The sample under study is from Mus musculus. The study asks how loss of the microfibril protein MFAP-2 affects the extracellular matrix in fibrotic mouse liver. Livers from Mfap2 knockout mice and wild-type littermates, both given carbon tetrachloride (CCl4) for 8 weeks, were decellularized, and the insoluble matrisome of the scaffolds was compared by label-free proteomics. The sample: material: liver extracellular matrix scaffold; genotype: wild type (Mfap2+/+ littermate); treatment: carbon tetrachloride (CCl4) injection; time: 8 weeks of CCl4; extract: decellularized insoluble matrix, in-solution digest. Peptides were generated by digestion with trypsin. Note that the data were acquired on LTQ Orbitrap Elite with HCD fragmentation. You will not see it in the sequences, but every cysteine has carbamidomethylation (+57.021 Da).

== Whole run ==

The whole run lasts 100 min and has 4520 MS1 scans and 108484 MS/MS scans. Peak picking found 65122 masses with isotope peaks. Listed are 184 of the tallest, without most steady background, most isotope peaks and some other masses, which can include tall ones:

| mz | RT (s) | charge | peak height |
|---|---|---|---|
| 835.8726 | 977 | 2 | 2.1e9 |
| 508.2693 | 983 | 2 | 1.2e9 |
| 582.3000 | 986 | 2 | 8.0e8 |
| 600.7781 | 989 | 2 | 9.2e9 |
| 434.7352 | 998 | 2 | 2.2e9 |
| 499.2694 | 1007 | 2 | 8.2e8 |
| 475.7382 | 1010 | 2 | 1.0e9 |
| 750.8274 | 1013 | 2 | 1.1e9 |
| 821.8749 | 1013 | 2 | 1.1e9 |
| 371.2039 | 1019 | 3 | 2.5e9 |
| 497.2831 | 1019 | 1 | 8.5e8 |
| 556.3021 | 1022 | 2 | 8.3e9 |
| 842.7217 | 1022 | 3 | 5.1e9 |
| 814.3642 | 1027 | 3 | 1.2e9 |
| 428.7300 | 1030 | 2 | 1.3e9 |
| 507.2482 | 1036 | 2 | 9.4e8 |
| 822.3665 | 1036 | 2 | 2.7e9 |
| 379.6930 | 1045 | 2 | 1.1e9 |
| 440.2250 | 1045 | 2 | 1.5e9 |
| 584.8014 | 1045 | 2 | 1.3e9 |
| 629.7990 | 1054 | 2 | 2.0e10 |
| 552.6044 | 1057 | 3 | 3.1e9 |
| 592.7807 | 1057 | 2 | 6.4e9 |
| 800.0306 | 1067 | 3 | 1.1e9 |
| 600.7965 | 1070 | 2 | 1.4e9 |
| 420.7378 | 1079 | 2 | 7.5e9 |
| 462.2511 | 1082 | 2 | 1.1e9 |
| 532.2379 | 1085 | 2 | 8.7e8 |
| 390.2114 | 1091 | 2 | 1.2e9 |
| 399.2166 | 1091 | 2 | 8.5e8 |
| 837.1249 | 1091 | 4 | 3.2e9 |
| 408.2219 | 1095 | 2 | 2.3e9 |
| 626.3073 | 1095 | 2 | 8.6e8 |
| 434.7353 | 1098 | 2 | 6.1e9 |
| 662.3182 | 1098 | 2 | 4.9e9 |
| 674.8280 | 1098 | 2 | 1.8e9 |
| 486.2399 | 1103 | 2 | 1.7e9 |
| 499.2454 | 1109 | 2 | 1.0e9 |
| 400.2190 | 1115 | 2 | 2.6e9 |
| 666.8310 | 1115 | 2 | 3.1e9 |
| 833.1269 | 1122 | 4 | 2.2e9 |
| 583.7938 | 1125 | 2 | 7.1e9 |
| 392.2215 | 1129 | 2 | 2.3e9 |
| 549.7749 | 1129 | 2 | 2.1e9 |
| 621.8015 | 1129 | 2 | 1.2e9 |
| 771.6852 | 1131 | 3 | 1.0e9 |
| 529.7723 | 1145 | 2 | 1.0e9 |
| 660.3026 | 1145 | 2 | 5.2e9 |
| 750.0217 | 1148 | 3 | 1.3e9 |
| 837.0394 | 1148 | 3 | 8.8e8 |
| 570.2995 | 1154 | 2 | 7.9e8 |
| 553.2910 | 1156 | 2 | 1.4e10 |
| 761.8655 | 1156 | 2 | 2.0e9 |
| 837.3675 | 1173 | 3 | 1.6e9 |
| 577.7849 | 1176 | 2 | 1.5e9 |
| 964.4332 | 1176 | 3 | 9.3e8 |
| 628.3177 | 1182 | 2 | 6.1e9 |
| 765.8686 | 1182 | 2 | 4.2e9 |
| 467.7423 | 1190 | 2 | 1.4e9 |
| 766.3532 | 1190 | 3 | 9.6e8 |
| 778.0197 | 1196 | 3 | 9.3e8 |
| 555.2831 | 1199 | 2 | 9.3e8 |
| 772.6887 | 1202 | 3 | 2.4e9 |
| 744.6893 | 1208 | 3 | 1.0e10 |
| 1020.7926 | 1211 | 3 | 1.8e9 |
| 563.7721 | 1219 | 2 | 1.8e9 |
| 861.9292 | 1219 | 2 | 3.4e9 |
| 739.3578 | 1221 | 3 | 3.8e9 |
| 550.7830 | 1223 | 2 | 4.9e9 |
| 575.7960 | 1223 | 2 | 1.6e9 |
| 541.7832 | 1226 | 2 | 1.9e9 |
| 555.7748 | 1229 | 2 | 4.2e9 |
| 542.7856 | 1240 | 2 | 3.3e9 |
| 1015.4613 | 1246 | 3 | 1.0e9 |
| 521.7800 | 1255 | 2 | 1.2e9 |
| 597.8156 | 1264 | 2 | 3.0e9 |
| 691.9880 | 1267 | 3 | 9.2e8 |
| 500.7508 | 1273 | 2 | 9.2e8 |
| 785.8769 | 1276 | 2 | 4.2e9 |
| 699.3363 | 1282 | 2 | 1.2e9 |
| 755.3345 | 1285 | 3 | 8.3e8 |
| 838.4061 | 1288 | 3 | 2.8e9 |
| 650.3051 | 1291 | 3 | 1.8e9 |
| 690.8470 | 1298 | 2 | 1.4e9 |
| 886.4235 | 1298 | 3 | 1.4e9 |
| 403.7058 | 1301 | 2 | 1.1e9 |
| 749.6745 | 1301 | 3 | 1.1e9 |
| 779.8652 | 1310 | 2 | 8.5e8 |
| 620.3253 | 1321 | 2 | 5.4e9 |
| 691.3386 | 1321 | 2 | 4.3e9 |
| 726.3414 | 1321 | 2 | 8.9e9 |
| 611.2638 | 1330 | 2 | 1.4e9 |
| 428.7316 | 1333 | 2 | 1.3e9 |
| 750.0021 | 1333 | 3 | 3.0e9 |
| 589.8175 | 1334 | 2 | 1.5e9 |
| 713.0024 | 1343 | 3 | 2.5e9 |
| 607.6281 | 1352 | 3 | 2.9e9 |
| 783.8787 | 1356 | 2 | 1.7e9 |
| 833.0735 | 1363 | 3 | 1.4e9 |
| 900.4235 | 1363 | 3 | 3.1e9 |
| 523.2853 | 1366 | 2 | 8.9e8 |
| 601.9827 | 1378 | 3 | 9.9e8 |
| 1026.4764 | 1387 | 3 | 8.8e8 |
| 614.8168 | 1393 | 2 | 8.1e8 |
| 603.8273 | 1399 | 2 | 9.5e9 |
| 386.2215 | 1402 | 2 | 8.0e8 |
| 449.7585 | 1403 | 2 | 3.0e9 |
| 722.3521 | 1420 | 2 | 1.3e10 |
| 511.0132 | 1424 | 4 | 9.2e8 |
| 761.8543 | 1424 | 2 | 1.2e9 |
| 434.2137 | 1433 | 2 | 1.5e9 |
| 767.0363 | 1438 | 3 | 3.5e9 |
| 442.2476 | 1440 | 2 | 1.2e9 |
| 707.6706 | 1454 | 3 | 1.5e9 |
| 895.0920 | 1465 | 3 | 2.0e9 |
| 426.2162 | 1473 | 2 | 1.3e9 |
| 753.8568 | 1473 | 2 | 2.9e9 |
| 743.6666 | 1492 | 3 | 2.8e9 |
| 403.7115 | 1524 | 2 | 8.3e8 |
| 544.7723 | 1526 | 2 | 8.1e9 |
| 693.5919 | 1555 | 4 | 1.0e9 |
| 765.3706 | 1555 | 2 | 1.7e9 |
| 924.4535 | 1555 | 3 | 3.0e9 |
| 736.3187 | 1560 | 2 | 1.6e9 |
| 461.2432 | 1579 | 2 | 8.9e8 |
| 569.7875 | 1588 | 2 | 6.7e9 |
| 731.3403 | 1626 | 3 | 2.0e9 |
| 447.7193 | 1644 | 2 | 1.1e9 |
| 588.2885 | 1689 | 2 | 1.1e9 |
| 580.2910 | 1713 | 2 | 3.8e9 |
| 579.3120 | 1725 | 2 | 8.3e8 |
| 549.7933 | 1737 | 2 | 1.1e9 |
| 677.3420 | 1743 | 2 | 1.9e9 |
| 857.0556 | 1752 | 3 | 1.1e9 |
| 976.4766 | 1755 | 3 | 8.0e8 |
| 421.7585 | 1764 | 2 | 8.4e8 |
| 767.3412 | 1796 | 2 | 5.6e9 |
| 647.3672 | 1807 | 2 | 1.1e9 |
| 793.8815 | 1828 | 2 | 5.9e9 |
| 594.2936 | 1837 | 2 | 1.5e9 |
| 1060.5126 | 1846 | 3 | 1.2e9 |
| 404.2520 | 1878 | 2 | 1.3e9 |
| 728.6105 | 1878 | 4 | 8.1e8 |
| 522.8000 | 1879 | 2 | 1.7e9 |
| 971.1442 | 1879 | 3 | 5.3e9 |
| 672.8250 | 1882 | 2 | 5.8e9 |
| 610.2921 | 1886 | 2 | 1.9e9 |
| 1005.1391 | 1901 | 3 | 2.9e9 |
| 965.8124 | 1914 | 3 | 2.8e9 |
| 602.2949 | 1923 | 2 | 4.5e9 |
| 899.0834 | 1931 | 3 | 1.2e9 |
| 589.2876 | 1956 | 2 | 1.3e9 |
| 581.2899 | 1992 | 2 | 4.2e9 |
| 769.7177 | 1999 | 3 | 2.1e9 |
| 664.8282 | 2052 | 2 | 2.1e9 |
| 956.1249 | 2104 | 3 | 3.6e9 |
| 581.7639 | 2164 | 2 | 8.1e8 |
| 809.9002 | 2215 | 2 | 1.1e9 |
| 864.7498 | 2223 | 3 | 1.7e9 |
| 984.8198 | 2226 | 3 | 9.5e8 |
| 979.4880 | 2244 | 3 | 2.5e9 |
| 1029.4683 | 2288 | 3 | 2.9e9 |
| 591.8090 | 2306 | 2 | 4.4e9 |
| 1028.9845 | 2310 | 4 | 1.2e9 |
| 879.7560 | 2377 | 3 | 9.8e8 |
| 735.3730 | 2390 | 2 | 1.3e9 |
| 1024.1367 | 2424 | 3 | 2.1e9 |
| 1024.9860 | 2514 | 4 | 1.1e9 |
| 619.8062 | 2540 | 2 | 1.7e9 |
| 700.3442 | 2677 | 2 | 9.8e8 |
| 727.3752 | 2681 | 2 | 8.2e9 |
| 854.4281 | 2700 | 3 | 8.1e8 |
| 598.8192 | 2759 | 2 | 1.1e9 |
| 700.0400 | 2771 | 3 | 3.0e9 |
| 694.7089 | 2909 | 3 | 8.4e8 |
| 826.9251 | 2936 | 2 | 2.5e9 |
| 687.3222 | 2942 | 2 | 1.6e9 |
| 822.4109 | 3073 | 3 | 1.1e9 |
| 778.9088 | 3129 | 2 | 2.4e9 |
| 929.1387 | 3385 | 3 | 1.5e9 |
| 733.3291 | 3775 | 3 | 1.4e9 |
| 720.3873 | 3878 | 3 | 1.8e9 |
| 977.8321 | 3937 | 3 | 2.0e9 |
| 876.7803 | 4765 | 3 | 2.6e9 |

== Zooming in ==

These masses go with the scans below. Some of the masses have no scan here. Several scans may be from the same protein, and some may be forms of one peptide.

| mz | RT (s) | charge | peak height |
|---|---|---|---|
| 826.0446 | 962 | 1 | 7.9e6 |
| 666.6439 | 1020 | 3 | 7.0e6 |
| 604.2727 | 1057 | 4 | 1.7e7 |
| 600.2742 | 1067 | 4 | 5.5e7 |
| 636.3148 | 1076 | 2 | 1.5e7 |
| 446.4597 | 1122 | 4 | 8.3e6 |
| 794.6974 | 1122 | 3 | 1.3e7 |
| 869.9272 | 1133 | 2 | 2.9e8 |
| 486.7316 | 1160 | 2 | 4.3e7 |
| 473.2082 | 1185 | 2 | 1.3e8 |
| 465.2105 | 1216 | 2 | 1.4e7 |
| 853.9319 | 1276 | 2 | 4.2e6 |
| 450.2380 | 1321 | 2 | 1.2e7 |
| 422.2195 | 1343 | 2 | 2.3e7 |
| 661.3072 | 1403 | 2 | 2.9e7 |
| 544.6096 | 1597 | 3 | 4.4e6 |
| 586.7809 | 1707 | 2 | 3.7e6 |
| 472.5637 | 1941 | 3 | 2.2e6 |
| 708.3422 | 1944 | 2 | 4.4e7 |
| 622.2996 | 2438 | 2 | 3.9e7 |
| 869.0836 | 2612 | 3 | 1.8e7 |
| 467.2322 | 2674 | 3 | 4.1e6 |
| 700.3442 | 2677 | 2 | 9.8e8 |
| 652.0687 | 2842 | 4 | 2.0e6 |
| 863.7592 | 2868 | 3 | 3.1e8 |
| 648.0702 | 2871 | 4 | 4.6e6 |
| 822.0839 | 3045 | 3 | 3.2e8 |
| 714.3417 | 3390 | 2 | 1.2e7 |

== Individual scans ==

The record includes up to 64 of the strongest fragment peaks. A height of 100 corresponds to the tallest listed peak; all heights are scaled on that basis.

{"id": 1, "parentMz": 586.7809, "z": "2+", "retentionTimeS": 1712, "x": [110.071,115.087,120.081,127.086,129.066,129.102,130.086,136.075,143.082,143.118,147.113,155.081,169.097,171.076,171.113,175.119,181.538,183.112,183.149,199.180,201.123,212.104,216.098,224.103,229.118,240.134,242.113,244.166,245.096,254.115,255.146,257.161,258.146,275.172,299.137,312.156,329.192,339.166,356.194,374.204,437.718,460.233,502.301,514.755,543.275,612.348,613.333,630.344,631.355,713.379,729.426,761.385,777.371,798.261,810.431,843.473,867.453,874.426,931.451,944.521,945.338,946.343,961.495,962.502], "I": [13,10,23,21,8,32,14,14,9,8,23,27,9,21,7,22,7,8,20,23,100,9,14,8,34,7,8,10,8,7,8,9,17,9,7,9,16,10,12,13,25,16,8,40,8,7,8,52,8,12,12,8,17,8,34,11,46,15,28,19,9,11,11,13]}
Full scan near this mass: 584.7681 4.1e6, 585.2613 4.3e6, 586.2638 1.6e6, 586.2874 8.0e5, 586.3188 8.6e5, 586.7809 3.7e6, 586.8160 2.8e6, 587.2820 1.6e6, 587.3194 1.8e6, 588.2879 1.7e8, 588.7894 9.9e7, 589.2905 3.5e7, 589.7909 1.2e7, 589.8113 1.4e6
Explained peaks: y1 = 175.119; int. GPG = 212.104; b3-H2O = 224.103; b3 = 242.113; y2-NH3 = 255.146; b4 = 299.137; y3 = 329.192; y8++ = 437.718; y4 = 460.233; y10++ = 514.755; y6 = 630.344; y7-CH4SO = 713.379; y7 = 777.371; y8-CH4SO = 810.431; y9-CH4SO = 867.453; y8 = 874.426; y9 = 931.451
Top candidate: SGPGPM[Oxidation]GLMGPR (low); alternatively SGPGP[Oxidation]MGLMGPR (low)
Protein: Collagen alpha-2(I) chain (Col1a2, Q01149)

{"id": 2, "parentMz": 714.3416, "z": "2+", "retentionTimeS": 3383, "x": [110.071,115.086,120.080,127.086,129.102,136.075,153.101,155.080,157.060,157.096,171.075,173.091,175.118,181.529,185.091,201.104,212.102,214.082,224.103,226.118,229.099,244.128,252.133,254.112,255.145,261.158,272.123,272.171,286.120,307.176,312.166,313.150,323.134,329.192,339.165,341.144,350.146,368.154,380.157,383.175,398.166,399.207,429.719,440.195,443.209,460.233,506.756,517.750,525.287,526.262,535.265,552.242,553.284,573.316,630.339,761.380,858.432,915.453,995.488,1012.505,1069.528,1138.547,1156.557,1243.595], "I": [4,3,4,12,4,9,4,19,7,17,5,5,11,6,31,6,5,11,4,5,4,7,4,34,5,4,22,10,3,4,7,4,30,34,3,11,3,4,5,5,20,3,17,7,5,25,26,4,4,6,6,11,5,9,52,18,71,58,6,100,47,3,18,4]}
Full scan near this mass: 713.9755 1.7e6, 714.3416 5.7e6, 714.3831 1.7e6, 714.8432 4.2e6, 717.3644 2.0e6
Explained peaks: int. GP-CO = 127.086; int. GP = 155.080; a2 = 157.096; y1 = 175.118; b2 = 185.091; int. PM-CO = 201.104; int. GPG = 212.102; int. PM = 229.099; a3 = 244.128; int. PGP = 252.133; b3-H2O = 254.112; y2-NH3 = 255.145; b3 = 272.123; y2 = 272.171; int. GPM = 286.120; y3-NH3 = 312.166; y3 = 329.192; b4-H2O = 341.144; int. PGPM = 383.175; b5-H2O = 398.166; int. PMGL = 399.207; y8++ = 429.719; int. PGPMG = 440.195; y4-NH3 = 443.209; y4 = 460.233; y10++ = 506.756; y11++ = 535.265; b7-H2O = 552.242; y5 = 573.316; y6 = 630.339; y7 = 761.380; y8 = 858.432; y9 = 915.453; y10 = 1012.505; y11 = 1069.528; y12-H2O = 1138.547; y12 = 1156.557; y13 = 1243.595
Top candidate: [Formyl]-GVSSGPGPMGLMGPR (fairly high)
Protein: Collagen alpha-2(I) chain (Col1a2, Q01149)

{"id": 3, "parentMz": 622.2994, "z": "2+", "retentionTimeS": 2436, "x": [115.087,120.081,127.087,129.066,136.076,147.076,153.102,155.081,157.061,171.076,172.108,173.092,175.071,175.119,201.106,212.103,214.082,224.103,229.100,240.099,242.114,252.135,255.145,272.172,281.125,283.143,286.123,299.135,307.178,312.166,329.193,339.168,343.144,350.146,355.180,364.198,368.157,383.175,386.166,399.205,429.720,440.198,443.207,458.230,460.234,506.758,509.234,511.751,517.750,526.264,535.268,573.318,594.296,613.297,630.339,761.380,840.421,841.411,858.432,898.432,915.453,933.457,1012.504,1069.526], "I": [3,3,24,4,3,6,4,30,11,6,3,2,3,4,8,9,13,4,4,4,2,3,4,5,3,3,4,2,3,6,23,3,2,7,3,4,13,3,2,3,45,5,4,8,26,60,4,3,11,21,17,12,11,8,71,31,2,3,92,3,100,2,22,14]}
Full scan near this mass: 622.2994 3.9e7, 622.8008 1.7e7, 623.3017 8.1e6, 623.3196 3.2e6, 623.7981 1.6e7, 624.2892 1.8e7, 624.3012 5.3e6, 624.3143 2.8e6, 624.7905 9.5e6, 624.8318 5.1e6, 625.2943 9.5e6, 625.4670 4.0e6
Against scan 2, the neutral mass is about 184.08 Da lighter. The peaks in common include scan 2's y7, y8, y8++, y9, y10, y10++, y11 and y11++.
Explained peaks: int. GP-CO = 127.087; a2 = 147.076; int. GP = 155.081; b2-H2O = 157.061; b2 = 175.071; y1 = 175.119; int. PM-CO = 201.106; int. GPG = 212.103; b3-H2O = 214.082; int. SGP-H2O = 224.103; int. PM = 229.100; int. SGP = 242.114; int. PGP = 252.135; y2-NH3 = 255.145; y2 = 272.172; int. GPM = 286.123; int. SGPG = 299.135; y3-NH3 = 312.166; y3 = 329.193; int. GPMG = 343.144; b5-H2O = 368.157; int. PGPM = 383.175; b5 = 386.166; int. PMGL = 399.205; y8++ = 429.720; int. PGPMG = 440.198; y4-NH3 = 443.207; y9++ = 458.230; y4 = 460.234; y10++ = 506.758; y11++ = 535.268; y5 = 573.318; prec-H2O++ = 613.297; y6 = 630.339; y7 = 761.380; y8-NH3 = 841.411; y8 = 858.432; y9-NH3 = 898.432; y9 = 915.453; y10 = 1012.504; y11 = 1069.526
Top candidate: SSGPGPMGLMGPR (high)
Protein: Collagen alpha-2(I) chain (Col1a2, Q01149)

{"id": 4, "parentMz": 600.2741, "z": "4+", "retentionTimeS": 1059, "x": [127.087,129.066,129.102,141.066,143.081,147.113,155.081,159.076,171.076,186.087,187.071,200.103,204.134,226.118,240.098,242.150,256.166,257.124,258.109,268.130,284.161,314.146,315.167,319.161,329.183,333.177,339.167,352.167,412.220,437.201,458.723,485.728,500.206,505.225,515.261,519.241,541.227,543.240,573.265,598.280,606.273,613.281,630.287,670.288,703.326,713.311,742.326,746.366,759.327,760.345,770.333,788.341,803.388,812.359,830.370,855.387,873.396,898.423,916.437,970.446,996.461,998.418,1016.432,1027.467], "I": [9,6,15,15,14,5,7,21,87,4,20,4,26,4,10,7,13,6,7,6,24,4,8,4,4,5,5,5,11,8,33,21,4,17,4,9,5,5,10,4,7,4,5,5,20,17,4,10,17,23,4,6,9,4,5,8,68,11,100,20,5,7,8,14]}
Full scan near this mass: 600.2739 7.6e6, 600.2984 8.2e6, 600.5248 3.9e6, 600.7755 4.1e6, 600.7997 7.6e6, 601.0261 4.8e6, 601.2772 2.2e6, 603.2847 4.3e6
Explained peaks: int. GP-CO = 127.087; int. GA = 129.066; y1-H2O = 129.102; int. P[Oxidation]G-CO = 143.081; y1 = 147.113; int. GP = 155.081; a2 = 159.076; int. P[Oxidation]G = 171.076; int. QG = 186.087; b2 = 187.071; int. AQ = 200.103; y2 = 204.134; int. P[Oxidation]GS-H2O = 240.098; int. GAQ = 257.124; int. P[Oxidation]GS = 258.109; int. GPP[Oxidation] = 268.130; int. GAQG = 314.146; y3-H2O = 315.167; y3 = 333.177; y7++ = 352.167; y9++ = 437.201; y10++ = 485.728; b11-NH3++ = 500.206; y5 = 519.241; int. P[Oxidation]GPSGE = 541.227; b6 = 573.265; y6 = 606.273; b14-H2O++ = 613.281; b7 = 630.287; y7 = 703.326; b8 = 759.327; y8 = 760.345; y9-H2O = 855.387; y9 = 873.396; y10 = 970.446; b11-H2O = 998.418; b11 = 1016.432; y11 = 1027.467
Top candidate: GESGNKGEP[Oxidation]GSVGAQGPP[Oxidation]GPSGEEGK (medium)
Protein: Collagen alpha-2(I) chain (Col1a2, Q01149), if the peptide is right

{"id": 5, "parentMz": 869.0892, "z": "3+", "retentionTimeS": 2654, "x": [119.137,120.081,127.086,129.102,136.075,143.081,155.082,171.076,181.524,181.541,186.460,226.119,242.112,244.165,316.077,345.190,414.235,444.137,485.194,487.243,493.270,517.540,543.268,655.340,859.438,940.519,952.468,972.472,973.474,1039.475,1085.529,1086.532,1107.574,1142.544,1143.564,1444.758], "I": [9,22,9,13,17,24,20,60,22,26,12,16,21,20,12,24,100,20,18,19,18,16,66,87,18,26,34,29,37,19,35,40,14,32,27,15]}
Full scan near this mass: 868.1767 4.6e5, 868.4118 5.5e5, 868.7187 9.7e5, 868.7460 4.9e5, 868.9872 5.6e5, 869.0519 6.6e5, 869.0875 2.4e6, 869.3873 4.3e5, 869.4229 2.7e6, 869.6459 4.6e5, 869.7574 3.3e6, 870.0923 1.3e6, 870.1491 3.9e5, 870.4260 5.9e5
Explained peaks: imm F = 120.081; int. GP-CO = 127.086; y1-H2O = 129.102; int. GP[Oxidation]-CO = 143.081; int. GP = 155.082; int. GP[Oxidation] = 171.076; int. GPA = 226.119; int. AGP[Oxidation] = 242.112; y2 = 244.165; y4 = 414.235; b6-H2O = 485.194; y11++ = 543.268; y7 = 655.340; y9 = 859.438; y10 = 972.472; y11 = 1085.529; y11 M+1 = 1086.532; y12 = 1142.544
Top candidate: GSDGSVGPVGPAGPIGSAGP[Oxidation]P[Oxidation]GFP[Oxidation]GAP[Oxidation]GPK (low)
Protein: Collagen alpha-2(I) chain (Col1a2, Q01149), if the peptide is right

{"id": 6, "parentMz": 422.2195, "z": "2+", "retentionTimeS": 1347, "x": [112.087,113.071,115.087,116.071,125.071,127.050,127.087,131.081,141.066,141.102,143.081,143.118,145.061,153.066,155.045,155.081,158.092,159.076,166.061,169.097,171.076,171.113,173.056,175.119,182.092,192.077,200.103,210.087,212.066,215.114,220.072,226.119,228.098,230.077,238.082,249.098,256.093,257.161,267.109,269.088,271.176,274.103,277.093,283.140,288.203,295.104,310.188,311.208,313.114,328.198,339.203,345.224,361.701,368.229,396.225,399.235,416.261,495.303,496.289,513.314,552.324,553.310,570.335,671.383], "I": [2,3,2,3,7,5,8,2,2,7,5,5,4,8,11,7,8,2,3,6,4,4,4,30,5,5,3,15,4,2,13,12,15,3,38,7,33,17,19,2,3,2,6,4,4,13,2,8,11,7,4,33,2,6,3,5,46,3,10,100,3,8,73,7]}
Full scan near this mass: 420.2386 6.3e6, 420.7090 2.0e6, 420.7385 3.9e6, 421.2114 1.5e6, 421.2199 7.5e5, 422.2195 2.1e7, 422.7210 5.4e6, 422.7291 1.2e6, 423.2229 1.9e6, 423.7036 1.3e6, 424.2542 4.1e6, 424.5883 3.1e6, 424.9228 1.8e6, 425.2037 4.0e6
Explained peaks: imm R-NH3 = 112.087; int. GP-CO = 127.087; int. TG-CO = 131.081; int. TG-H2O = 141.066; int. PA-CO = 141.102; int. GI-CO = 143.118; a2 = 145.061; b2-H2O = 155.045; int. GP = 155.081; y1-NH3 = 158.092; int. TG = 159.076; int. PA = 169.097; int. GI = 171.113; b2 = 173.056; y1 = 175.119; int. GPA = 226.119; b3-H2O = 256.093; y5++ = 257.161; y2-NH3 = 271.176; b3 = 274.103; int. GPAG = 283.140; y2 = 288.203; b4-H2O = 313.114; y3-NH3 = 328.198; int. PAGI = 339.203; y3 = 345.224; y4-NH3 = 399.235; y4 = 416.261; y5-NH3 = 496.289; y5 = 513.314; y6-NH3 = 553.310; y6 = 570.335; y7 = 671.383
Top candidate: [Formyl]-GSTGPAGIR (fairly high)
Protein: Collagen alpha-2(I) chain (Col1a2, Q01149)

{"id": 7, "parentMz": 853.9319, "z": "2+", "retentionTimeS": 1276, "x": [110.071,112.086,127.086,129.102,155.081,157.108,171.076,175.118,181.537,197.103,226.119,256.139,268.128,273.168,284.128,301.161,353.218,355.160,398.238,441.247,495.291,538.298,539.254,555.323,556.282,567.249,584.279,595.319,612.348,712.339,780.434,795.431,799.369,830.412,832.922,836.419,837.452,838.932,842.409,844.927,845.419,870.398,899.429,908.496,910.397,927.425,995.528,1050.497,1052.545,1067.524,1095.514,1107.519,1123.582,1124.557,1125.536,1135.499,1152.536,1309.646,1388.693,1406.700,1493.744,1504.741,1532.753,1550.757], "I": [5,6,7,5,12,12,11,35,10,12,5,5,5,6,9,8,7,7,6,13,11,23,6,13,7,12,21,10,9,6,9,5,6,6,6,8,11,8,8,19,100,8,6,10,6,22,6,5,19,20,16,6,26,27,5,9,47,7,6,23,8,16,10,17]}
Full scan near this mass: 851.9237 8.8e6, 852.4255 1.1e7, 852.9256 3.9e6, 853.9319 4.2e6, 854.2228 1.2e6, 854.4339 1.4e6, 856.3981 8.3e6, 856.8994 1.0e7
Explained peaks: imm R-NH3 = 112.086; int. PG-CO = 127.086; int. PG = 155.081; y1-H2O = 157.108; int. P[Oxidation]G = 171.076; y1 = 175.118; b2-NH3 = 197.103; int. AGP = 226.119; int. GPP[Oxidation] = 268.128; a3 = 273.168; b3 = 301.161; int. PGEA = 355.160; y4-NH3 = 441.247; y5-NH3 = 538.298; b13-H2O++ = 539.254; y5 = 555.323; a6 = 556.282; b6-NH3 = 567.249; b6 = 584.279; y6-NH3 = 595.319; y6 = 612.348; b8 = 712.339; y8 = 780.434; b9 = 799.369; y9 = 837.452; a10 = 842.409; prec-H2O++ = 844.927; prec-NH3++ = 845.419; b10 = 870.398; a11 = 899.429; y10 = 908.496; b11-NH3 = 910.397; b11 = 927.425; y11 = 995.528; y12 = 1052.545; a13 = 1067.524; b13 = 1095.514; y13 = 1123.582; b14-NH3 = 1135.499; b14 = 1152.536; y15 = 1309.646; y16-H2O = 1388.693; y16 = 1406.700; y17 = 1493.744; a18 = 1504.741; b18 = 1532.753; y18 = 1550.757
Top candidate: RGSPGEAGSAGPAGPP[Oxidation]GLR (medium)
Protein: Collagen alpha-2(I) chain (Col1a2, Q01149), if the peptide is right

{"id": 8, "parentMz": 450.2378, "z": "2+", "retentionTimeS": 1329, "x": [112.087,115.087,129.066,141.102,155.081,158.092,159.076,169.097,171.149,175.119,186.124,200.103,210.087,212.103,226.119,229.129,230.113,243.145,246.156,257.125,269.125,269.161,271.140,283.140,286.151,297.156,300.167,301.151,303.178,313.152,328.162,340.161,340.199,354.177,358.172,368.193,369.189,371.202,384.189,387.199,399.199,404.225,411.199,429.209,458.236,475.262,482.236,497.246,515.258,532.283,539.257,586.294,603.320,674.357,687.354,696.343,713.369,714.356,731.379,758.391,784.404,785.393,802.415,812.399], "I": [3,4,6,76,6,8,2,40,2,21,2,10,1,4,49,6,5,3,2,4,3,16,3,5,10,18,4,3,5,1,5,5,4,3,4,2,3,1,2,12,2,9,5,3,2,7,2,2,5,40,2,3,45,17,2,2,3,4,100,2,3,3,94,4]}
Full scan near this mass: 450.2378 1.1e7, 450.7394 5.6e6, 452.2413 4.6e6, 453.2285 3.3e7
Explained peaks: imm R-NH3 = 112.087; int. AG = 129.066; a2 = 141.102; y1-NH3 = 158.092; int. TG = 159.076; b2 = 169.097; y1 = 175.119; int. AGA = 200.103; int. GAT-H2O = 212.103; b3 = 226.119; y2-NH3 = 229.129; int. GAT = 230.113; y2 = 246.156; int. GAAG = 257.125; a4 = 269.161; int. AGAA = 271.140; y3-NH3 = 286.151; b4 = 297.156; int. AGAT = 301.151; y3 = 303.178; a5 = 340.199; b5 = 368.193; y4-NH3 = 387.199; y4 = 404.225; y5-NH3 = 458.236; y5 = 475.262; y6-NH3 = 515.258; y6 = 532.283; y7-NH3 = 586.294; y7 = 603.320; y8 = 674.357; y9-H2O = 713.369; y9-NH3 = 714.356; y9 = 731.379; y10-H2O = 784.404; y10-NH3 = 785.393; y10 = 802.415
Top candidate: PAGAAGATGAR (high)
Protein: Collagen alpha-2(I) chain (Col1a2, Q01149)

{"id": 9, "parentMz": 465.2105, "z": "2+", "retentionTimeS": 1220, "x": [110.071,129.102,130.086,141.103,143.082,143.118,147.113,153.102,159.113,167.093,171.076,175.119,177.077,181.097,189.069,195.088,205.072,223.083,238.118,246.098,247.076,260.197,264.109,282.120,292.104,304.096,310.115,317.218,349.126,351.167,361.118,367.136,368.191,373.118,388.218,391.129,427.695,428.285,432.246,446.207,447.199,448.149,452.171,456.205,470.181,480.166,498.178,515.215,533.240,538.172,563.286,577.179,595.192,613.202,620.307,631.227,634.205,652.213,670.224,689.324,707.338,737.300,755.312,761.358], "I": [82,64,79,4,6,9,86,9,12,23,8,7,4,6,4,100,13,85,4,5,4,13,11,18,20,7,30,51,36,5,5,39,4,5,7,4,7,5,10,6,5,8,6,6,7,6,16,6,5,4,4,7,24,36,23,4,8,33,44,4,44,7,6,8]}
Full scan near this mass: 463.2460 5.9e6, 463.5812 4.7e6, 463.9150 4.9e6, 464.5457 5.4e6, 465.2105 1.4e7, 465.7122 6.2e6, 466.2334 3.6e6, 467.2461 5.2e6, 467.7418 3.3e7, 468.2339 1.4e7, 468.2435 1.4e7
Explained peaks: imm H = 110.071; y1-H2O = 129.102; y1-NH3 = 130.086; y1 = 147.113; int. GM = 189.069; a2 = 195.088; b2-H2O = 205.072; b2 = 223.083; int. MD = 247.076; y2 = 260.197; a3 = 282.120; b3-H2O = 292.104; int. GMD = 304.096; b3 = 310.115; y3 = 317.218; b4-H2O = 349.126; int. GMDG = 361.118; b4 = 367.136; int. SGMD = 391.129; y4 = 432.246; prec-H2O++ = 456.205; a5 = 470.181; b5-H2O = 480.166; b5 = 498.178; y5 = 563.286; b6-H2O = 595.192; b6 = 613.202; y6 = 620.307; b7-H2O = 652.213; b7 = 670.224; y7-H2O = 689.324; y7 = 707.338
Top candidate: [Formyl]-GHSGMDGLK (fairly high)
Protein: Collagen alpha-2(I) chain (Col1a2, Q01149)

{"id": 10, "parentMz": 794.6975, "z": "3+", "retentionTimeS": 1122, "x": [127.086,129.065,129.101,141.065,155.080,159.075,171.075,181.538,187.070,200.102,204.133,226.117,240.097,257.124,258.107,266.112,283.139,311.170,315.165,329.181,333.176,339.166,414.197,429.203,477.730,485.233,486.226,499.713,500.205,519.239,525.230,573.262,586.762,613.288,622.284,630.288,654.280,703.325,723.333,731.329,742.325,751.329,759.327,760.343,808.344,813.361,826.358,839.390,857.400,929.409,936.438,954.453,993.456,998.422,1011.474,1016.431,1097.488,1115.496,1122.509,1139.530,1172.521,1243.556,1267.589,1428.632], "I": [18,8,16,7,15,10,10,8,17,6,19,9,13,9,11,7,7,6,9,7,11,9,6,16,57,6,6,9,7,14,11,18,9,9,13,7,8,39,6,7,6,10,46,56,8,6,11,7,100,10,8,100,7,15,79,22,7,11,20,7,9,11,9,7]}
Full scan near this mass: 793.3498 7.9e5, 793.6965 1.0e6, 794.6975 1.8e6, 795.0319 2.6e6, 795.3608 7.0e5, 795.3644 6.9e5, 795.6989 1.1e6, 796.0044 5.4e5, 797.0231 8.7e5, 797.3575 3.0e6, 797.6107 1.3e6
Explained peaks: int. GP-CO = 127.086; int. GA = 129.065; y1-H2O = 129.101; int. GP = 155.080; a2 = 159.075; int. P[Oxidation]G = 171.075; b2 = 187.070; int. AQ = 200.102; y2 = 204.133; int. P[Oxidation]GS-H2O = 240.097; int. GAQ = 257.124; int. P[Oxidation]GS = 258.107; int. QGP = 283.139; y3-H2O = 315.165; y3 = 333.176; int. PGPS = 339.166; int. P[Oxidation]GSVG = 414.197; y9++ = 429.203; y10++ = 477.730; int. P[Oxidation]GSVGA = 485.233; b11-H2O++ = 499.713; b11-NH3++ = 500.205; y5 = 519.239; int. PGPSGE = 525.230; b6 = 573.262; b13++ = 586.762; b14++ = 622.284; b7 = 630.288; y7 = 703.325; a8 = 731.329; b8 = 759.327; y8 = 760.343; y9-H2O = 839.390; y9 = 857.400; y10-H2O = 936.438; y10 = 954.453; y11-H2O = 993.456; b11-H2O = 998.422; y11 = 1011.474; b11 = 1016.431; b12-H2O = 1097.488; b12 = 1115.496; y12-NH3 = 1122.509; y12 = 1139.530; b13 = 1172.521; b14 = 1243.556; y14 = 1267.589; b16 = 1428.632
Top candidate: GESGNKGEP[Oxidation]GSVGAQGPPGPSGEEGK (medium)
Protein: Collagen alpha-2(I) chain (Col1a2, Q01149), if the peptide is right

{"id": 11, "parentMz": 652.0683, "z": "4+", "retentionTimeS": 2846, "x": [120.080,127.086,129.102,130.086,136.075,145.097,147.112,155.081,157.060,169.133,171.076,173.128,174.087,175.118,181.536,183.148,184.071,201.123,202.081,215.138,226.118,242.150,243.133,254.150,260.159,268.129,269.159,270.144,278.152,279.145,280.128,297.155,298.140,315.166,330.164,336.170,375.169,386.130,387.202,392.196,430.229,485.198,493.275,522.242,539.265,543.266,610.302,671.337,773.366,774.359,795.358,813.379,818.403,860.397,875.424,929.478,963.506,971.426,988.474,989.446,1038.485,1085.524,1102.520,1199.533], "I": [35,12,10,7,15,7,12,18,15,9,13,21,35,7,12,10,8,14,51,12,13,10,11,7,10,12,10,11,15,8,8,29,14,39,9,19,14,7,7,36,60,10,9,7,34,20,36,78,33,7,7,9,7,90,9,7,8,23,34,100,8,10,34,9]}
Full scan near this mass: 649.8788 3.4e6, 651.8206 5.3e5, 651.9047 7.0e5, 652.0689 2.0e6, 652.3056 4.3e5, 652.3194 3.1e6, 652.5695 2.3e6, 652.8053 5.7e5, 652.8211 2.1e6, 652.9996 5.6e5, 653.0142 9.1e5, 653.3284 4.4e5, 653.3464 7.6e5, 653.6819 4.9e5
Explained peaks: imm F = 120.080; y1-H2O = 129.102; y1-NH3 = 130.086; y1 = 147.112; int. GPA = 226.118; y2-H2O = 242.150; y2-NH3 = 243.133; int. VGP = 254.150; y2 = 260.159; int. GPP[Oxidation] = 268.129; y7++ = 336.170; int. GFP[Oxidation]G = 375.169; b5-H2O = 386.130; y4 = 430.229; b6-H2O = 485.198; int. PAGPIG = 493.275; y11++ = 543.266; y7 = 671.337; b10-H2O = 795.358; b10 = 813.379; y8 = 818.403; y9 = 875.424; y10 = 988.474; b13 = 1038.485; y11 = 1085.524
Top candidate: GSDGSVGPVGPAGPIGSAGPP[Oxidation]GFP[Oxidation]GAP[Oxidation]GP[Oxidation]K (low)
Protein: Collagen alpha-2(I) chain (Col1a2, Q01149), if the peptide is right

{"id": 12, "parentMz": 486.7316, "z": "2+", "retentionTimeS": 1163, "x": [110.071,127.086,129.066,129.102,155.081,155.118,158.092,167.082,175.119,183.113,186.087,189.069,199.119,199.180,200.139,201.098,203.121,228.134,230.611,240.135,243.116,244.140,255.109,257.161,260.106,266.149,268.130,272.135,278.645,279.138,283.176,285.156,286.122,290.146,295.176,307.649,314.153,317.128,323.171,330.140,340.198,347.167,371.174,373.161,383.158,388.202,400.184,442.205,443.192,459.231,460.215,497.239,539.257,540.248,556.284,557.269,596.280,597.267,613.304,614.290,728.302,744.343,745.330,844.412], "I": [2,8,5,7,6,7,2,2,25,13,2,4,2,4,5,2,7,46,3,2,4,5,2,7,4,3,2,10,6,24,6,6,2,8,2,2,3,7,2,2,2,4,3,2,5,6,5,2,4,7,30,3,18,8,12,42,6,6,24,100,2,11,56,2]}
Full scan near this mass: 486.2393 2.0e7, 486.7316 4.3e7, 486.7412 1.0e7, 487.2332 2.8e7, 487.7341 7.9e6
Explained peaks: int. GP-CO = 127.086; b2 = 129.066; int. GP = 155.081; y1-NH3 = 158.092; y1 = 175.119; int. MG = 189.069; a3 = 200.139; b3 = 228.134; int. GPP[Oxidation] = 268.130; y2-H2O = 272.135; y5++ = 279.138; int. MGP = 286.122; y2 = 290.146; y6++ = 307.649; y3-NH3 = 330.140; y3 = 347.167; int. PP[Oxidation]GN[Deamidated] = 383.158; y4-H2O = 442.205; y4-NH3 = 443.192; y4 = 460.215; y5-NH3 = 540.248; y5 = 557.269; y6-NH3 = 597.267; y6 = 614.290; y7-NH3 = 728.302; y7 = 745.330
Top candidate: AGVMGPP[Oxidation]GN[Deamidated]R (high)
Protein: Collagen alpha-2(I) chain (Col1a2, Q01149)

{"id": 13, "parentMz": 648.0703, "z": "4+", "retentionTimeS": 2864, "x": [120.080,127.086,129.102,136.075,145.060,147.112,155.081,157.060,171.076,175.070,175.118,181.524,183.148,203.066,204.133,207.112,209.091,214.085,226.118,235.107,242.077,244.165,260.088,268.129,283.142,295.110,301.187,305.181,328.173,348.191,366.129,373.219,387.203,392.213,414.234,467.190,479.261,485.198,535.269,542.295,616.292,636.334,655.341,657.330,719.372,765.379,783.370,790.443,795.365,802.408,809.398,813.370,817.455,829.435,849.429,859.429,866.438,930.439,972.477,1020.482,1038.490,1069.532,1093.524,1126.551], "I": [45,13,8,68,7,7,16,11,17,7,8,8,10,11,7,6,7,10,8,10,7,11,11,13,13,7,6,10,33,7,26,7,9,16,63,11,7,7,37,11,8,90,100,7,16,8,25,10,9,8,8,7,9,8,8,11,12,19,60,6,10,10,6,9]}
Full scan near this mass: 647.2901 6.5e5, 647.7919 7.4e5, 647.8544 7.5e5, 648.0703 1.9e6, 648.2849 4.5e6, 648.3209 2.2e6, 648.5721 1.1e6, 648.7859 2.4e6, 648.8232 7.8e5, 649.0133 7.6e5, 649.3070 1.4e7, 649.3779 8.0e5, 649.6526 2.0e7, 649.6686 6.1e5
Explained peaks: imm F = 120.080; int. GP-CO = 127.086; y1-H2O = 129.102; b2 = 145.060; y1 = 147.112; int. GP = 155.081; int. P[Oxidation]G = 171.076; int. SD-CO = 175.070; int. SD = 203.066; int. GPA = 226.118; b3-H2O = 242.077; y2 = 244.165; b3 = 260.088; int. GPP[Oxidation] = 268.129; int. GPAG = 283.142; y3 = 301.187; y7++ = 328.173; y4 = 414.234; int. PVGPAG = 479.261; b6-H2O = 485.198; y11++ = 535.269; y6 = 542.295; y7 = 655.341; b10-H2O = 795.365; y8 = 802.408; b10 = 813.370; y9 = 859.429; y10 = 972.477; b13-H2O = 1020.482; b13 = 1038.490; y11 = 1069.532; y12 = 1126.551
Top candidate: GSDGSVGPVGPAGPIGSAGPP[Oxidation]GFP[Oxidation]GAP[Oxidation]GPK (fairly high)
Protein: Collagen alpha-2(I) chain (Col1a2, Q01149)

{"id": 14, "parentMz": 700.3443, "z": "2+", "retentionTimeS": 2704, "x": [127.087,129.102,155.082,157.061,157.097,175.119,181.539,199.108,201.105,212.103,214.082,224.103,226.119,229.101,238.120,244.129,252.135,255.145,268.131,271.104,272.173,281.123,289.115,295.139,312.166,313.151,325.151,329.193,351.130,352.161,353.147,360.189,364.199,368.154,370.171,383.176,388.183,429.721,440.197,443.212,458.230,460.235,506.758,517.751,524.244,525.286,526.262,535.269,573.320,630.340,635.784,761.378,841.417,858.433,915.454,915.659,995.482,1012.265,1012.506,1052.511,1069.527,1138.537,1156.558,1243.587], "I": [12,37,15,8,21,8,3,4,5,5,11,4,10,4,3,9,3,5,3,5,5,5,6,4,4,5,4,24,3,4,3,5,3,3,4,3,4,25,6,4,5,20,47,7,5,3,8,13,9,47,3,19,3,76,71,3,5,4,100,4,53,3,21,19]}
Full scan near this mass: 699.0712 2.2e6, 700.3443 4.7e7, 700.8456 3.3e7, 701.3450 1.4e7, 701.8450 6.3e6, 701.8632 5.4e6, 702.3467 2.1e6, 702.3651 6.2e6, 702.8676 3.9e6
Compared with scan 2, the neutral mass is about 27.99 Da lighter. The peaks in common include scan 2's y8++, y9, y10, y10++, y11, y11++, y12 and y13. Moved by the same mass: scan 2's b2 to 157.097, b3 to 244.129.
Explained peaks: int. GP-CO = 127.087; a2 = 129.102; int. GP = 155.082; b2 = 157.097; y1 = 175.119; int. PM-CO = 201.105; int. GPG = 212.103; b3-H2O = 226.119; int. PM = 229.101; b3 = 244.129; int. PGP = 252.135; y2-NH3 = 255.145; y2 = 272.173; y3-NH3 = 312.166; b4-H2O = 313.151; y3 = 329.193; a5 = 360.189; b5-H2O = 370.171; int. PGPM = 383.176; b5 = 388.183; y8++ = 429.721; int. PGPMG = 440.197; y4-NH3 = 443.212; y9++ = 458.230; y4 = 460.235; y10++ = 506.758; b7-H2O = 524.244; y11++ = 535.269; y5 = 573.320; y6 = 630.340; y7 = 761.378; y8 = 858.433; y9 = 915.454; y10-NH3 = 995.482; y10 = 1012.506; y11-NH3 = 1052.511; y11 = 1069.527; y12 = 1156.558; y13 = 1243.587
Top candidate: GVSSGPGPMGLMGPR (high)
Protein: Collagen alpha-2(I) chain (Col1a2, Q01149)

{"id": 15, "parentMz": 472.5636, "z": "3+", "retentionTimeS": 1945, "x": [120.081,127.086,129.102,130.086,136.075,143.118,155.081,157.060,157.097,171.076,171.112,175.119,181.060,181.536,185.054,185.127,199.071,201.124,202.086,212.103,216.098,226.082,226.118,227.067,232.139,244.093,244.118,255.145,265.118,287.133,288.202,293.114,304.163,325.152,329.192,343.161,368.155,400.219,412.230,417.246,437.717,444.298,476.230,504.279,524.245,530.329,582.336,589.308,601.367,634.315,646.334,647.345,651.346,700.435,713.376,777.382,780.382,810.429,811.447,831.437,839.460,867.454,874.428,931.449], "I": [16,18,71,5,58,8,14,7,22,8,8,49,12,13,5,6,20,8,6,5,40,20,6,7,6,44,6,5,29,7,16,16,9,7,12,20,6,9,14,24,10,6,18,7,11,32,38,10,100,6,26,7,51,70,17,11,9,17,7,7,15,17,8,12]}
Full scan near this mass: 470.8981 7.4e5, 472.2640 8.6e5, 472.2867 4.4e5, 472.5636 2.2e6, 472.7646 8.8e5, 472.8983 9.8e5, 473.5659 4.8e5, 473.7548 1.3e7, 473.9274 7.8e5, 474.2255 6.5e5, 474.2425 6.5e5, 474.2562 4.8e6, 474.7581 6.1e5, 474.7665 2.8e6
Relative to scan 14, the neutral mass is about 15.99 Da heavier. The peaks in common include that scan's b2, y1 and y3. Moved by the same mass: that scan's y4 to 476.230, y5 to 589.308, y6 to 646.334, y7 to 777.382, y8 to 874.428.
Explained peaks: a2 = 129.102; b2 = 157.097; y1 = 175.119; int. GPG = 212.103; b3-H2O = 226.118; y2-NH3 = 255.145; y3 = 329.192; y4-CH4SO = 412.230; y8++ = 437.717; y4 = 476.230; b7-H2O = 524.245; y6-CH4SO = 582.336; y5 = 589.308; y6 = 646.334; y7-CH4SO = 713.376; y7 = 777.382; y8-CH4SO = 810.429; y9-CH4SO = 867.454; y8 = 874.428; y9 = 931.449
Top candidate: GVSSGPGPMGLM[Oxidation]GPR (high)
Protein: Collagen alpha-2(I) chain (Col1a2, Q01149)
Likely also present: NEVALLER, 2+, precursor 472.26. Ions: b2 = 244.093; y2 = 304.163; b3 = 343.161; y3 = 417.246; y4 = 530.329; y5 = 601.367; y6 = 700.435

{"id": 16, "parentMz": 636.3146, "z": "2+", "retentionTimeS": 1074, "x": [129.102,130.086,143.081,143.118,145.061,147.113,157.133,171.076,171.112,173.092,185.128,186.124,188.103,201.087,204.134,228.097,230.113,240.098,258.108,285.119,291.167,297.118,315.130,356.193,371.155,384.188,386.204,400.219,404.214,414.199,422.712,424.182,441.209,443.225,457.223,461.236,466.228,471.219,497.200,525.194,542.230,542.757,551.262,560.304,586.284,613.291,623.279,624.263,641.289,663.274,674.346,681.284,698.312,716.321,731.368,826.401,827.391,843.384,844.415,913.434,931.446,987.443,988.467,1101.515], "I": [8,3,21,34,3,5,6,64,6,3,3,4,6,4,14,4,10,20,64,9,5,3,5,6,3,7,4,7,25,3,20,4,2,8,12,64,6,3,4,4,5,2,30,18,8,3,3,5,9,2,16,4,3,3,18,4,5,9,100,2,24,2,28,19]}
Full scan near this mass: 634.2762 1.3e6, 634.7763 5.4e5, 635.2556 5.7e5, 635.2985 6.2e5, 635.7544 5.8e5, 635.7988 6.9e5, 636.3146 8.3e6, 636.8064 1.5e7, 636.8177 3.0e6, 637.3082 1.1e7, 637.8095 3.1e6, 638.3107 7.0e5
Explained peaks: y1-H2O = 129.102; y1-NH3 = 130.086; int. P[Oxidation]G-CO = 143.081; a2 = 143.118; int. GS = 145.061; y1 = 147.113; int. P[Oxidation]G = 171.076; b2 = 171.112; int. SP[Oxidation]-CO = 173.092; y2-H2O = 186.124; int. SP[Oxidation] = 201.087; y2 = 204.134; int. P[Oxidation]GS-H2O = 240.098; int. P[Oxidation]GS = 258.108; int. P[Oxidation]GN = 285.119; y3 = 291.167; int. GSP[Oxidation]G = 315.130; int. P[Oxidation]GSP[Oxidation] = 371.155; int. P[Oxidation]GNV = 384.188; y4-H2O = 386.204; y4 = 404.214; y9-NH3++ = 414.199; y9++ = 422.712; int. P[Oxidation]GNVG = 441.209; y5-H2O = 443.225; y10-H2O++ = 457.223; y5 = 461.236; y10++ = 466.228; y12++ = 551.262; y6 = 560.304; y7 = 674.346; y8 = 731.368; y9-H2O = 826.401; y9-NH3 = 827.391; y9 = 844.415; y10-H2O = 913.434; y10 = 931.446; y11 = 988.467; y12 = 1101.515
Top candidate: GLP[Oxidation]GSP[Oxidation]GNVGP[Oxidation]SGK (fairly high)
Protein: Collagen alpha-2(I) chain (Col1a2, Q01149)

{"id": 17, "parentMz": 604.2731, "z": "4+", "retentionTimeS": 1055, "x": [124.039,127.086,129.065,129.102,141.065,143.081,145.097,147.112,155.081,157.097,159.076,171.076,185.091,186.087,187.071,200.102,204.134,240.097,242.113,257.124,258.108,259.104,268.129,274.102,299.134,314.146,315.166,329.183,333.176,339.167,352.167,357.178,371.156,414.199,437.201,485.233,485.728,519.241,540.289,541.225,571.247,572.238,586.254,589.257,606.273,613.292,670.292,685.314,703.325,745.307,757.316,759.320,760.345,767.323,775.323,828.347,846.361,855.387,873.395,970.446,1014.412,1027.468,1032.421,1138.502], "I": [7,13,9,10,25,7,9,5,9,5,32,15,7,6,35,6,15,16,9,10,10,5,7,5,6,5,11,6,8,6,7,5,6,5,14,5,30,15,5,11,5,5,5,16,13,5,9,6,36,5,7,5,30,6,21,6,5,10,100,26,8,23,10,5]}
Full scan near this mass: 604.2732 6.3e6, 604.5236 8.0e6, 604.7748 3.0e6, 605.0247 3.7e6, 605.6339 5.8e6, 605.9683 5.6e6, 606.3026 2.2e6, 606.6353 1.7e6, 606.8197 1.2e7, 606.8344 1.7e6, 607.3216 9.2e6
Explained peaks: -
Top candidate: unknown

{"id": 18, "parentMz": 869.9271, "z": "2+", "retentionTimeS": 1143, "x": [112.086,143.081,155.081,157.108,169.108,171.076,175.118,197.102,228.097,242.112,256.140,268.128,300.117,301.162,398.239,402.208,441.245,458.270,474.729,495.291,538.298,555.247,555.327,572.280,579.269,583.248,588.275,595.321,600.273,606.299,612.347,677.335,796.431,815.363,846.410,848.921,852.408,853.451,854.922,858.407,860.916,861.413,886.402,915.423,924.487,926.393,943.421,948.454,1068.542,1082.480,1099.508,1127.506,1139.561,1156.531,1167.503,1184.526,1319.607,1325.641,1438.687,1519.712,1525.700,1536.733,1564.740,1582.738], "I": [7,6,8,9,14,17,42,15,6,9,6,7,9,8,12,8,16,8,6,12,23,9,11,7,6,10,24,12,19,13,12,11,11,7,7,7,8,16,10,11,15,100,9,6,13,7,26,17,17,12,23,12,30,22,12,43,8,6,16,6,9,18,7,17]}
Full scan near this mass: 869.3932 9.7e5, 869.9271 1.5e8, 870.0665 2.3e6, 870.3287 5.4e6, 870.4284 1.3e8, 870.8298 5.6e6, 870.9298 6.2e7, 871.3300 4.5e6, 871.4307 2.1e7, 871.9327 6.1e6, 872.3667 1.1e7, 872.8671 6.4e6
Explained peaks: imm R-NH3 = 112.086; int. P[Oxidation]G-CO = 143.081; int. GP = 155.081; y1-H2O = 157.108; int. P[Oxidation]G = 171.076; y1 = 175.118; b2-NH3 = 197.102; int. AGP[Oxidation] = 242.112; int. GPP[Oxidation] = 268.128; int. P[Oxidation]GE = 300.117; b3 = 301.162; y4-NH3 = 441.245; y4 = 458.270; y5-NH3 = 538.298; b13-H2O++ = 555.247; y5 = 555.327; a6 = 572.280; b6-NH3 = 583.248; y6-NH3 = 595.321; b6 = 600.273; y6 = 612.347; y8 = 796.431; b9 = 815.363; y9 = 853.451; a10 = 858.407; prec-H2O++ = 860.916; prec-NH3++ = 861.413; b10 = 886.402; a11 = 915.423; y10 = 924.487; b11-NH3 = 926.393; b11 = 943.421; y12 = 1068.542; a13 = 1099.508; b13 = 1127.506; a14 = 1156.531; b14-NH3 = 1167.503; b14 = 1184.526; y15 = 1325.641; y16 = 1438.687; a18 = 1536.733; b18 = 1564.740; y18 = 1582.738
Top candidate: RGSP[Oxidation]GEAGSAGP[Oxidation]AGPP[Oxidation]GLR (medium)
Protein: Collagen alpha-2(I) chain (Col1a2, Q01149), if the peptide is right

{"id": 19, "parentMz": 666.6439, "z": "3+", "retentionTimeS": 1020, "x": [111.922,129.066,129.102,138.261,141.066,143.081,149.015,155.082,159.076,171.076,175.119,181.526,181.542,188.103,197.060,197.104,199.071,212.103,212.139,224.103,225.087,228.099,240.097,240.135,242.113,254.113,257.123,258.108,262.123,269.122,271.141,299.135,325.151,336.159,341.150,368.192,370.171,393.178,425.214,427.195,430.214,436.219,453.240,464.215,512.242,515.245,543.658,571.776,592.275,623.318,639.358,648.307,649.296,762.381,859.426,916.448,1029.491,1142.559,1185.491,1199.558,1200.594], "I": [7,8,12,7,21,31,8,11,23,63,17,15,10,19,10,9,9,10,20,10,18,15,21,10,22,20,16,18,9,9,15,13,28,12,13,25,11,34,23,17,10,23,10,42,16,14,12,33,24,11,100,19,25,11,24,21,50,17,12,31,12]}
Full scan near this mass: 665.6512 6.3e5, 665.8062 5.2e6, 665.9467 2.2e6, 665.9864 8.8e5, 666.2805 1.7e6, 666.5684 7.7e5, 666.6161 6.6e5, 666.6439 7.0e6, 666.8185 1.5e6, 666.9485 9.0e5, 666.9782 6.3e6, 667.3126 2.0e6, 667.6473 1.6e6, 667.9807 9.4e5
Explained peaks: a2 = 159.076; y1 = 175.119; int. GPS-H2O = 224.103; int. P[Oxidation]GS-H2O = 240.097; int. GPS = 242.113; int. GAQ = 257.123; int. P[Oxidation]GS = 258.108; int. QGP[Oxidation] = 299.135; int. AQGP[Oxidation] = 370.171; y8++ = 430.214; y10++ = 515.245; y11++ = 571.776; y7 = 762.381; y8 = 859.426; y9 = 916.448; y10 = 1029.491; y11 = 1142.559; y12 = 1199.558
Top candidate: GEP[Oxidation]GSVGAQGP[Oxidation]P[Oxidation]GPSGEEGKR (very low)
Protein: Collagen alpha-2(I) chain (Col1a2, Q01149), if the peptide is right

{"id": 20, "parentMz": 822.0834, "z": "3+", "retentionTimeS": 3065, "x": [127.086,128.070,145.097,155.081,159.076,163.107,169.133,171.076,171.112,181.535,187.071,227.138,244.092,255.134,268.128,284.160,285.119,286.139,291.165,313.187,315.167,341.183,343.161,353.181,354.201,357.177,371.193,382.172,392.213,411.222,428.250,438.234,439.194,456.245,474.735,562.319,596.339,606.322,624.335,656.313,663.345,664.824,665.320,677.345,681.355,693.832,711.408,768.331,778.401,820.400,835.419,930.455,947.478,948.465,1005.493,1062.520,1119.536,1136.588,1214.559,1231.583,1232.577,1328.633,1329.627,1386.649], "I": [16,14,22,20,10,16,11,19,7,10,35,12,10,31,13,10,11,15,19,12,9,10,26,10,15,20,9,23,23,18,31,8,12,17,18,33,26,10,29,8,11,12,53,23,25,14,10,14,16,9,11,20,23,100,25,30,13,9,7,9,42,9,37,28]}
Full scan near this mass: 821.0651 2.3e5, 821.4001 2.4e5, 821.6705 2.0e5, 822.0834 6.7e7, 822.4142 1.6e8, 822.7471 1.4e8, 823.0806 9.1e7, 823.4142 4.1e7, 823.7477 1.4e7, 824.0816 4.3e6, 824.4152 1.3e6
Explained peaks: -
Top candidate: not identified

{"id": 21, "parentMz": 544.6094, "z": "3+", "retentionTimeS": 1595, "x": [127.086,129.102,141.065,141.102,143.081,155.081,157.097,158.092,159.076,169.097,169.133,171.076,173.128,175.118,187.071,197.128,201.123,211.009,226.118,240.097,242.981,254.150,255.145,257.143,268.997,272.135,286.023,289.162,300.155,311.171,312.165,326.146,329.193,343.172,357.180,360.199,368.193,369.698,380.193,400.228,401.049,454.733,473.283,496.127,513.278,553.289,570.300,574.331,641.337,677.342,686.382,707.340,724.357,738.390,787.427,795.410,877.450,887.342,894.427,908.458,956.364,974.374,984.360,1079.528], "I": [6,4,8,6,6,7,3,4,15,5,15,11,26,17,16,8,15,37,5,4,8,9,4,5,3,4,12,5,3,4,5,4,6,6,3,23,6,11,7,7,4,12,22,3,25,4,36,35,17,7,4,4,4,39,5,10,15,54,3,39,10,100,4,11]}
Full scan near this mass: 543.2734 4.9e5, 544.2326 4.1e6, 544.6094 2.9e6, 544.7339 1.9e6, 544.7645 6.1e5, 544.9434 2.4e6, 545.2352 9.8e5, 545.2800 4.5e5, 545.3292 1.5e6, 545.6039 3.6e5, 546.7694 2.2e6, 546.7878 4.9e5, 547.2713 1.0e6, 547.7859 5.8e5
Explained peaks: y1-NH3 = 158.092; a2 = 159.076; y1 = 175.118; b2 = 187.071; int. GPA = 226.118; int. GPV = 254.150; y2-NH3 = 255.145; y5++ = 257.143; b3 = 300.155; int. GPVG = 311.171; y3-NH3 = 312.165; y3 = 329.193; b4 = 357.180; int. PVGN = 368.193; y8++ = 369.698; y4 = 400.228; y10++ = 454.733; y5 = 513.278; y6 = 570.300; y7 = 641.337; b8-NH3 = 707.340; b8 = 724.357; y8 = 738.390; y9 = 795.410; b10 = 894.427; y10 = 908.458; y12 = 1079.528
Top candidate: GELGPVGNP[Oxidation]GPAGP[Oxidation]AGPR (fairly high)
Protein: Collagen alpha-2(I) chain (Col1a2, Q01149)

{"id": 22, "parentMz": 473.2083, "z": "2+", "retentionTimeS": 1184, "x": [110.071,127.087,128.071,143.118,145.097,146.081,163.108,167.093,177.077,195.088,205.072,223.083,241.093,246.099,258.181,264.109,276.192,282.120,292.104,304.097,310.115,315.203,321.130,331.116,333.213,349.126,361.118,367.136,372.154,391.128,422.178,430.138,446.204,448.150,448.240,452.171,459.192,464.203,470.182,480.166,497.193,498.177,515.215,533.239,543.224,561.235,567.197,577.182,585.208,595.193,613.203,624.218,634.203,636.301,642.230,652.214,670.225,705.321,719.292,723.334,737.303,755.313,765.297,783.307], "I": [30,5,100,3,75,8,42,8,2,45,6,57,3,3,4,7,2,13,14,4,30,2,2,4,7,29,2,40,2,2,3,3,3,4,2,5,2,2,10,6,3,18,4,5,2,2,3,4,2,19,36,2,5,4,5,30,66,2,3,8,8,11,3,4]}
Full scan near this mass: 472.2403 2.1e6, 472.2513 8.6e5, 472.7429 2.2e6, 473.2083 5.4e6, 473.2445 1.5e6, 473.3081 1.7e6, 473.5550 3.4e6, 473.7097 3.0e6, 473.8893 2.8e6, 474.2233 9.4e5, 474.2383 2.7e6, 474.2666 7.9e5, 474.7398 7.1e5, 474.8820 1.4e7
Explained peaks: -
Top candidate: no confident match

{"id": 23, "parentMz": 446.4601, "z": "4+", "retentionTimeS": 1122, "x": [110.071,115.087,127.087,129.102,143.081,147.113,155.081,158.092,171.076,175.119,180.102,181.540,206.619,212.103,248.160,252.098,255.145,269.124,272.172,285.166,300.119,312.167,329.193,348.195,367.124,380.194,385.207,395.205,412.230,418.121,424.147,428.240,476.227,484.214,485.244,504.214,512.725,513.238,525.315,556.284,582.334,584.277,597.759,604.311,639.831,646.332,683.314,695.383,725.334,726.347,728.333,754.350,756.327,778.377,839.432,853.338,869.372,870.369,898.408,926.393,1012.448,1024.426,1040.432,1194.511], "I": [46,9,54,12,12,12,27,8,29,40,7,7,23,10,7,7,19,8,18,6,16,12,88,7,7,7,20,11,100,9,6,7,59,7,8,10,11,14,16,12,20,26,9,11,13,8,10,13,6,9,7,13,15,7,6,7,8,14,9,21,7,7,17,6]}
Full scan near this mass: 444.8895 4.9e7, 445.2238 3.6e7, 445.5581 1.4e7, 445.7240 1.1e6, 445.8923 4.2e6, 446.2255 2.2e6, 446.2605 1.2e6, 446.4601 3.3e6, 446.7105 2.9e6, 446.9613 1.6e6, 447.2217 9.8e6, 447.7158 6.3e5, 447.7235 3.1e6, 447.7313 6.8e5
Explained peaks: a2 = 127.087; int. P[Oxidation]G-CO = 143.081; b2 = 155.081; y1-NH3 = 158.092; int. P[Oxidation]G = 171.076; y1 = 175.119; int. PN = 212.103; b3-NH3 = 252.098; y2-NH3 = 255.145; b3 = 269.124; y2 = 272.172; int. AGR = 285.166; int. P[Oxidation]GE = 300.119; y3-NH3 = 312.167; y3 = 329.193; y7-CH4SO++ = 348.195; y7++ = 380.194; y4-CH4SO = 412.230; b5-NH3 = 424.147; y4 = 476.227; b11-NH3++ = 504.214; b11++ = 512.725; y5-CH4SO = 525.315; y6-CH4SO = 582.334; b13++ = 597.759; y6 = 646.332; y7-CH4SO = 695.383; b8 = 725.334; b16++ = 756.327; b13 = 1194.511
Top candidate: GPNGDAGRP[Oxidation]GEP[Oxidation]GLM[Oxidation]GPR (medium)
Protein: Collagen alpha-2(I) chain (Col1a2, Q01149), if the peptide is right

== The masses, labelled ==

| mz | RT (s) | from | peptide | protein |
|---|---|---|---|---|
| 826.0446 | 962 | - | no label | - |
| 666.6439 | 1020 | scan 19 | GEP[Oxidation]GSVGAQGP[Oxidation]P[Oxidation]GPSGEEGKR (only a guess) | Col1a2, if the peptide is right |
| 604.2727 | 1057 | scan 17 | no label | - |
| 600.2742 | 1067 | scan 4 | GESGNKGEP[Oxidation]GSVGAQGPP[Oxidation]GPSGEEGK (uncertain) | Col1a2, if the peptide is right |
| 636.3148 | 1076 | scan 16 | GLP[Oxidation]GSP[Oxidation]GNVGP[Oxidation]SGK | Col1a2 |
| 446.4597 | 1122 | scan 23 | GPNGDAGRP[Oxidation]GEP[Oxidation]GLM[Oxidation]GPR (uncertain) | Col1a2, if the peptide is right |
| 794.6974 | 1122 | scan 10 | GESGNKGEP[Oxidation]GSVGAQGPPGPSGEEGK (uncertain) | Col1a2, if the peptide is right |
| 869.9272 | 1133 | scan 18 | RGSP[Oxidation]GEAGSAGP[Oxidation]AGPP[Oxidation]GLR (uncertain) | Col1a2, if the peptide is right |
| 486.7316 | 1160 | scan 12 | AGVMGPP[Oxidation]GN[Deamidated]R | Col1a2 |
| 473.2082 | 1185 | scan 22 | no label | - |
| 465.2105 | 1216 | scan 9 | [Formyl]-GHSGMDGLK | Col1a2 |
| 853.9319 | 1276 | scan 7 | RGSPGEAGSAGPAGPP[Oxidation]GLR (uncertain) | Col1a2, if the peptide is right |
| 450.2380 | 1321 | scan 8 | PAGAAGATGAR | Col1a2 |
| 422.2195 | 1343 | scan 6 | [Formyl]-GSTGPAGIR | Col1a2 |
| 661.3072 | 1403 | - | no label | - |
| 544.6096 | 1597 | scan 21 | GELGPVGNP[Oxidation]GPAGP[Oxidation]AGPR | Col1a2 |
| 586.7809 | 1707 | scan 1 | SGPGPM[Oxidation]GLMGPR (site uncertain) | Col1a2 |
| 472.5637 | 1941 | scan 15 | GVSSGPGPMGLM[Oxidation]GPR | Col1a2 |
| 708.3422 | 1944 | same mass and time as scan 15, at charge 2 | GVSSGPGPMGLM[Oxidation]GPR | Col1a2 |
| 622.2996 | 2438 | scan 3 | SSGPGPMGLMGPR | Col1a2 |
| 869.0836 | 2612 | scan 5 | GSDGSVGPVGPAGPIGSAGP[Oxidation]P[Oxidation]GFP[Oxidation]GAP[Oxidation]GPK (only a guess) | Col1a2, if the peptide is right |
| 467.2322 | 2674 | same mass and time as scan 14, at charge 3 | GVSSGPGPMGLMGPR | Col1a2 |
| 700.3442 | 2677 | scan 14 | GVSSGPGPMGLMGPR | Col1a2 |
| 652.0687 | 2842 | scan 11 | GSDGSVGPVGPAGPIGSAGPP[Oxidation]GFP[Oxidation]GAP[Oxidation]GP[Oxidation]K (only a guess) | Col1a2, if the peptide is right |
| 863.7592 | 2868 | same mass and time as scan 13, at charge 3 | GSDGSVGPVGPAGPIGSAGPP[Oxidation]GFP[Oxidation]GAP[Oxidation]GPK | Col1a2 |
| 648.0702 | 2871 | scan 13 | GSDGSVGPVGPAGPIGSAGPP[Oxidation]GFP[Oxidation]GAP[Oxidation]GPK | Col1a2 |
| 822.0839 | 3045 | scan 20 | no label | - |
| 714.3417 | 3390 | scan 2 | [Formyl]-GVSSGPGPMGLMGPR | Col1a2 |

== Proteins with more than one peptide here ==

- Scans 1, 2, 3, 6, 8, 9, 12, 13, 14, 15, 16 and 21: 10 peptides of Collagen alpha-2(I) chain (Col1a2, Q01149). These scans cover residues 91-105, 187-195, 241-288, 338-348, 420-438 and 457-470 of its 1372 residues. Scans 4, 5, 7, 10, 11, 18, 19 and 23 may belong here too.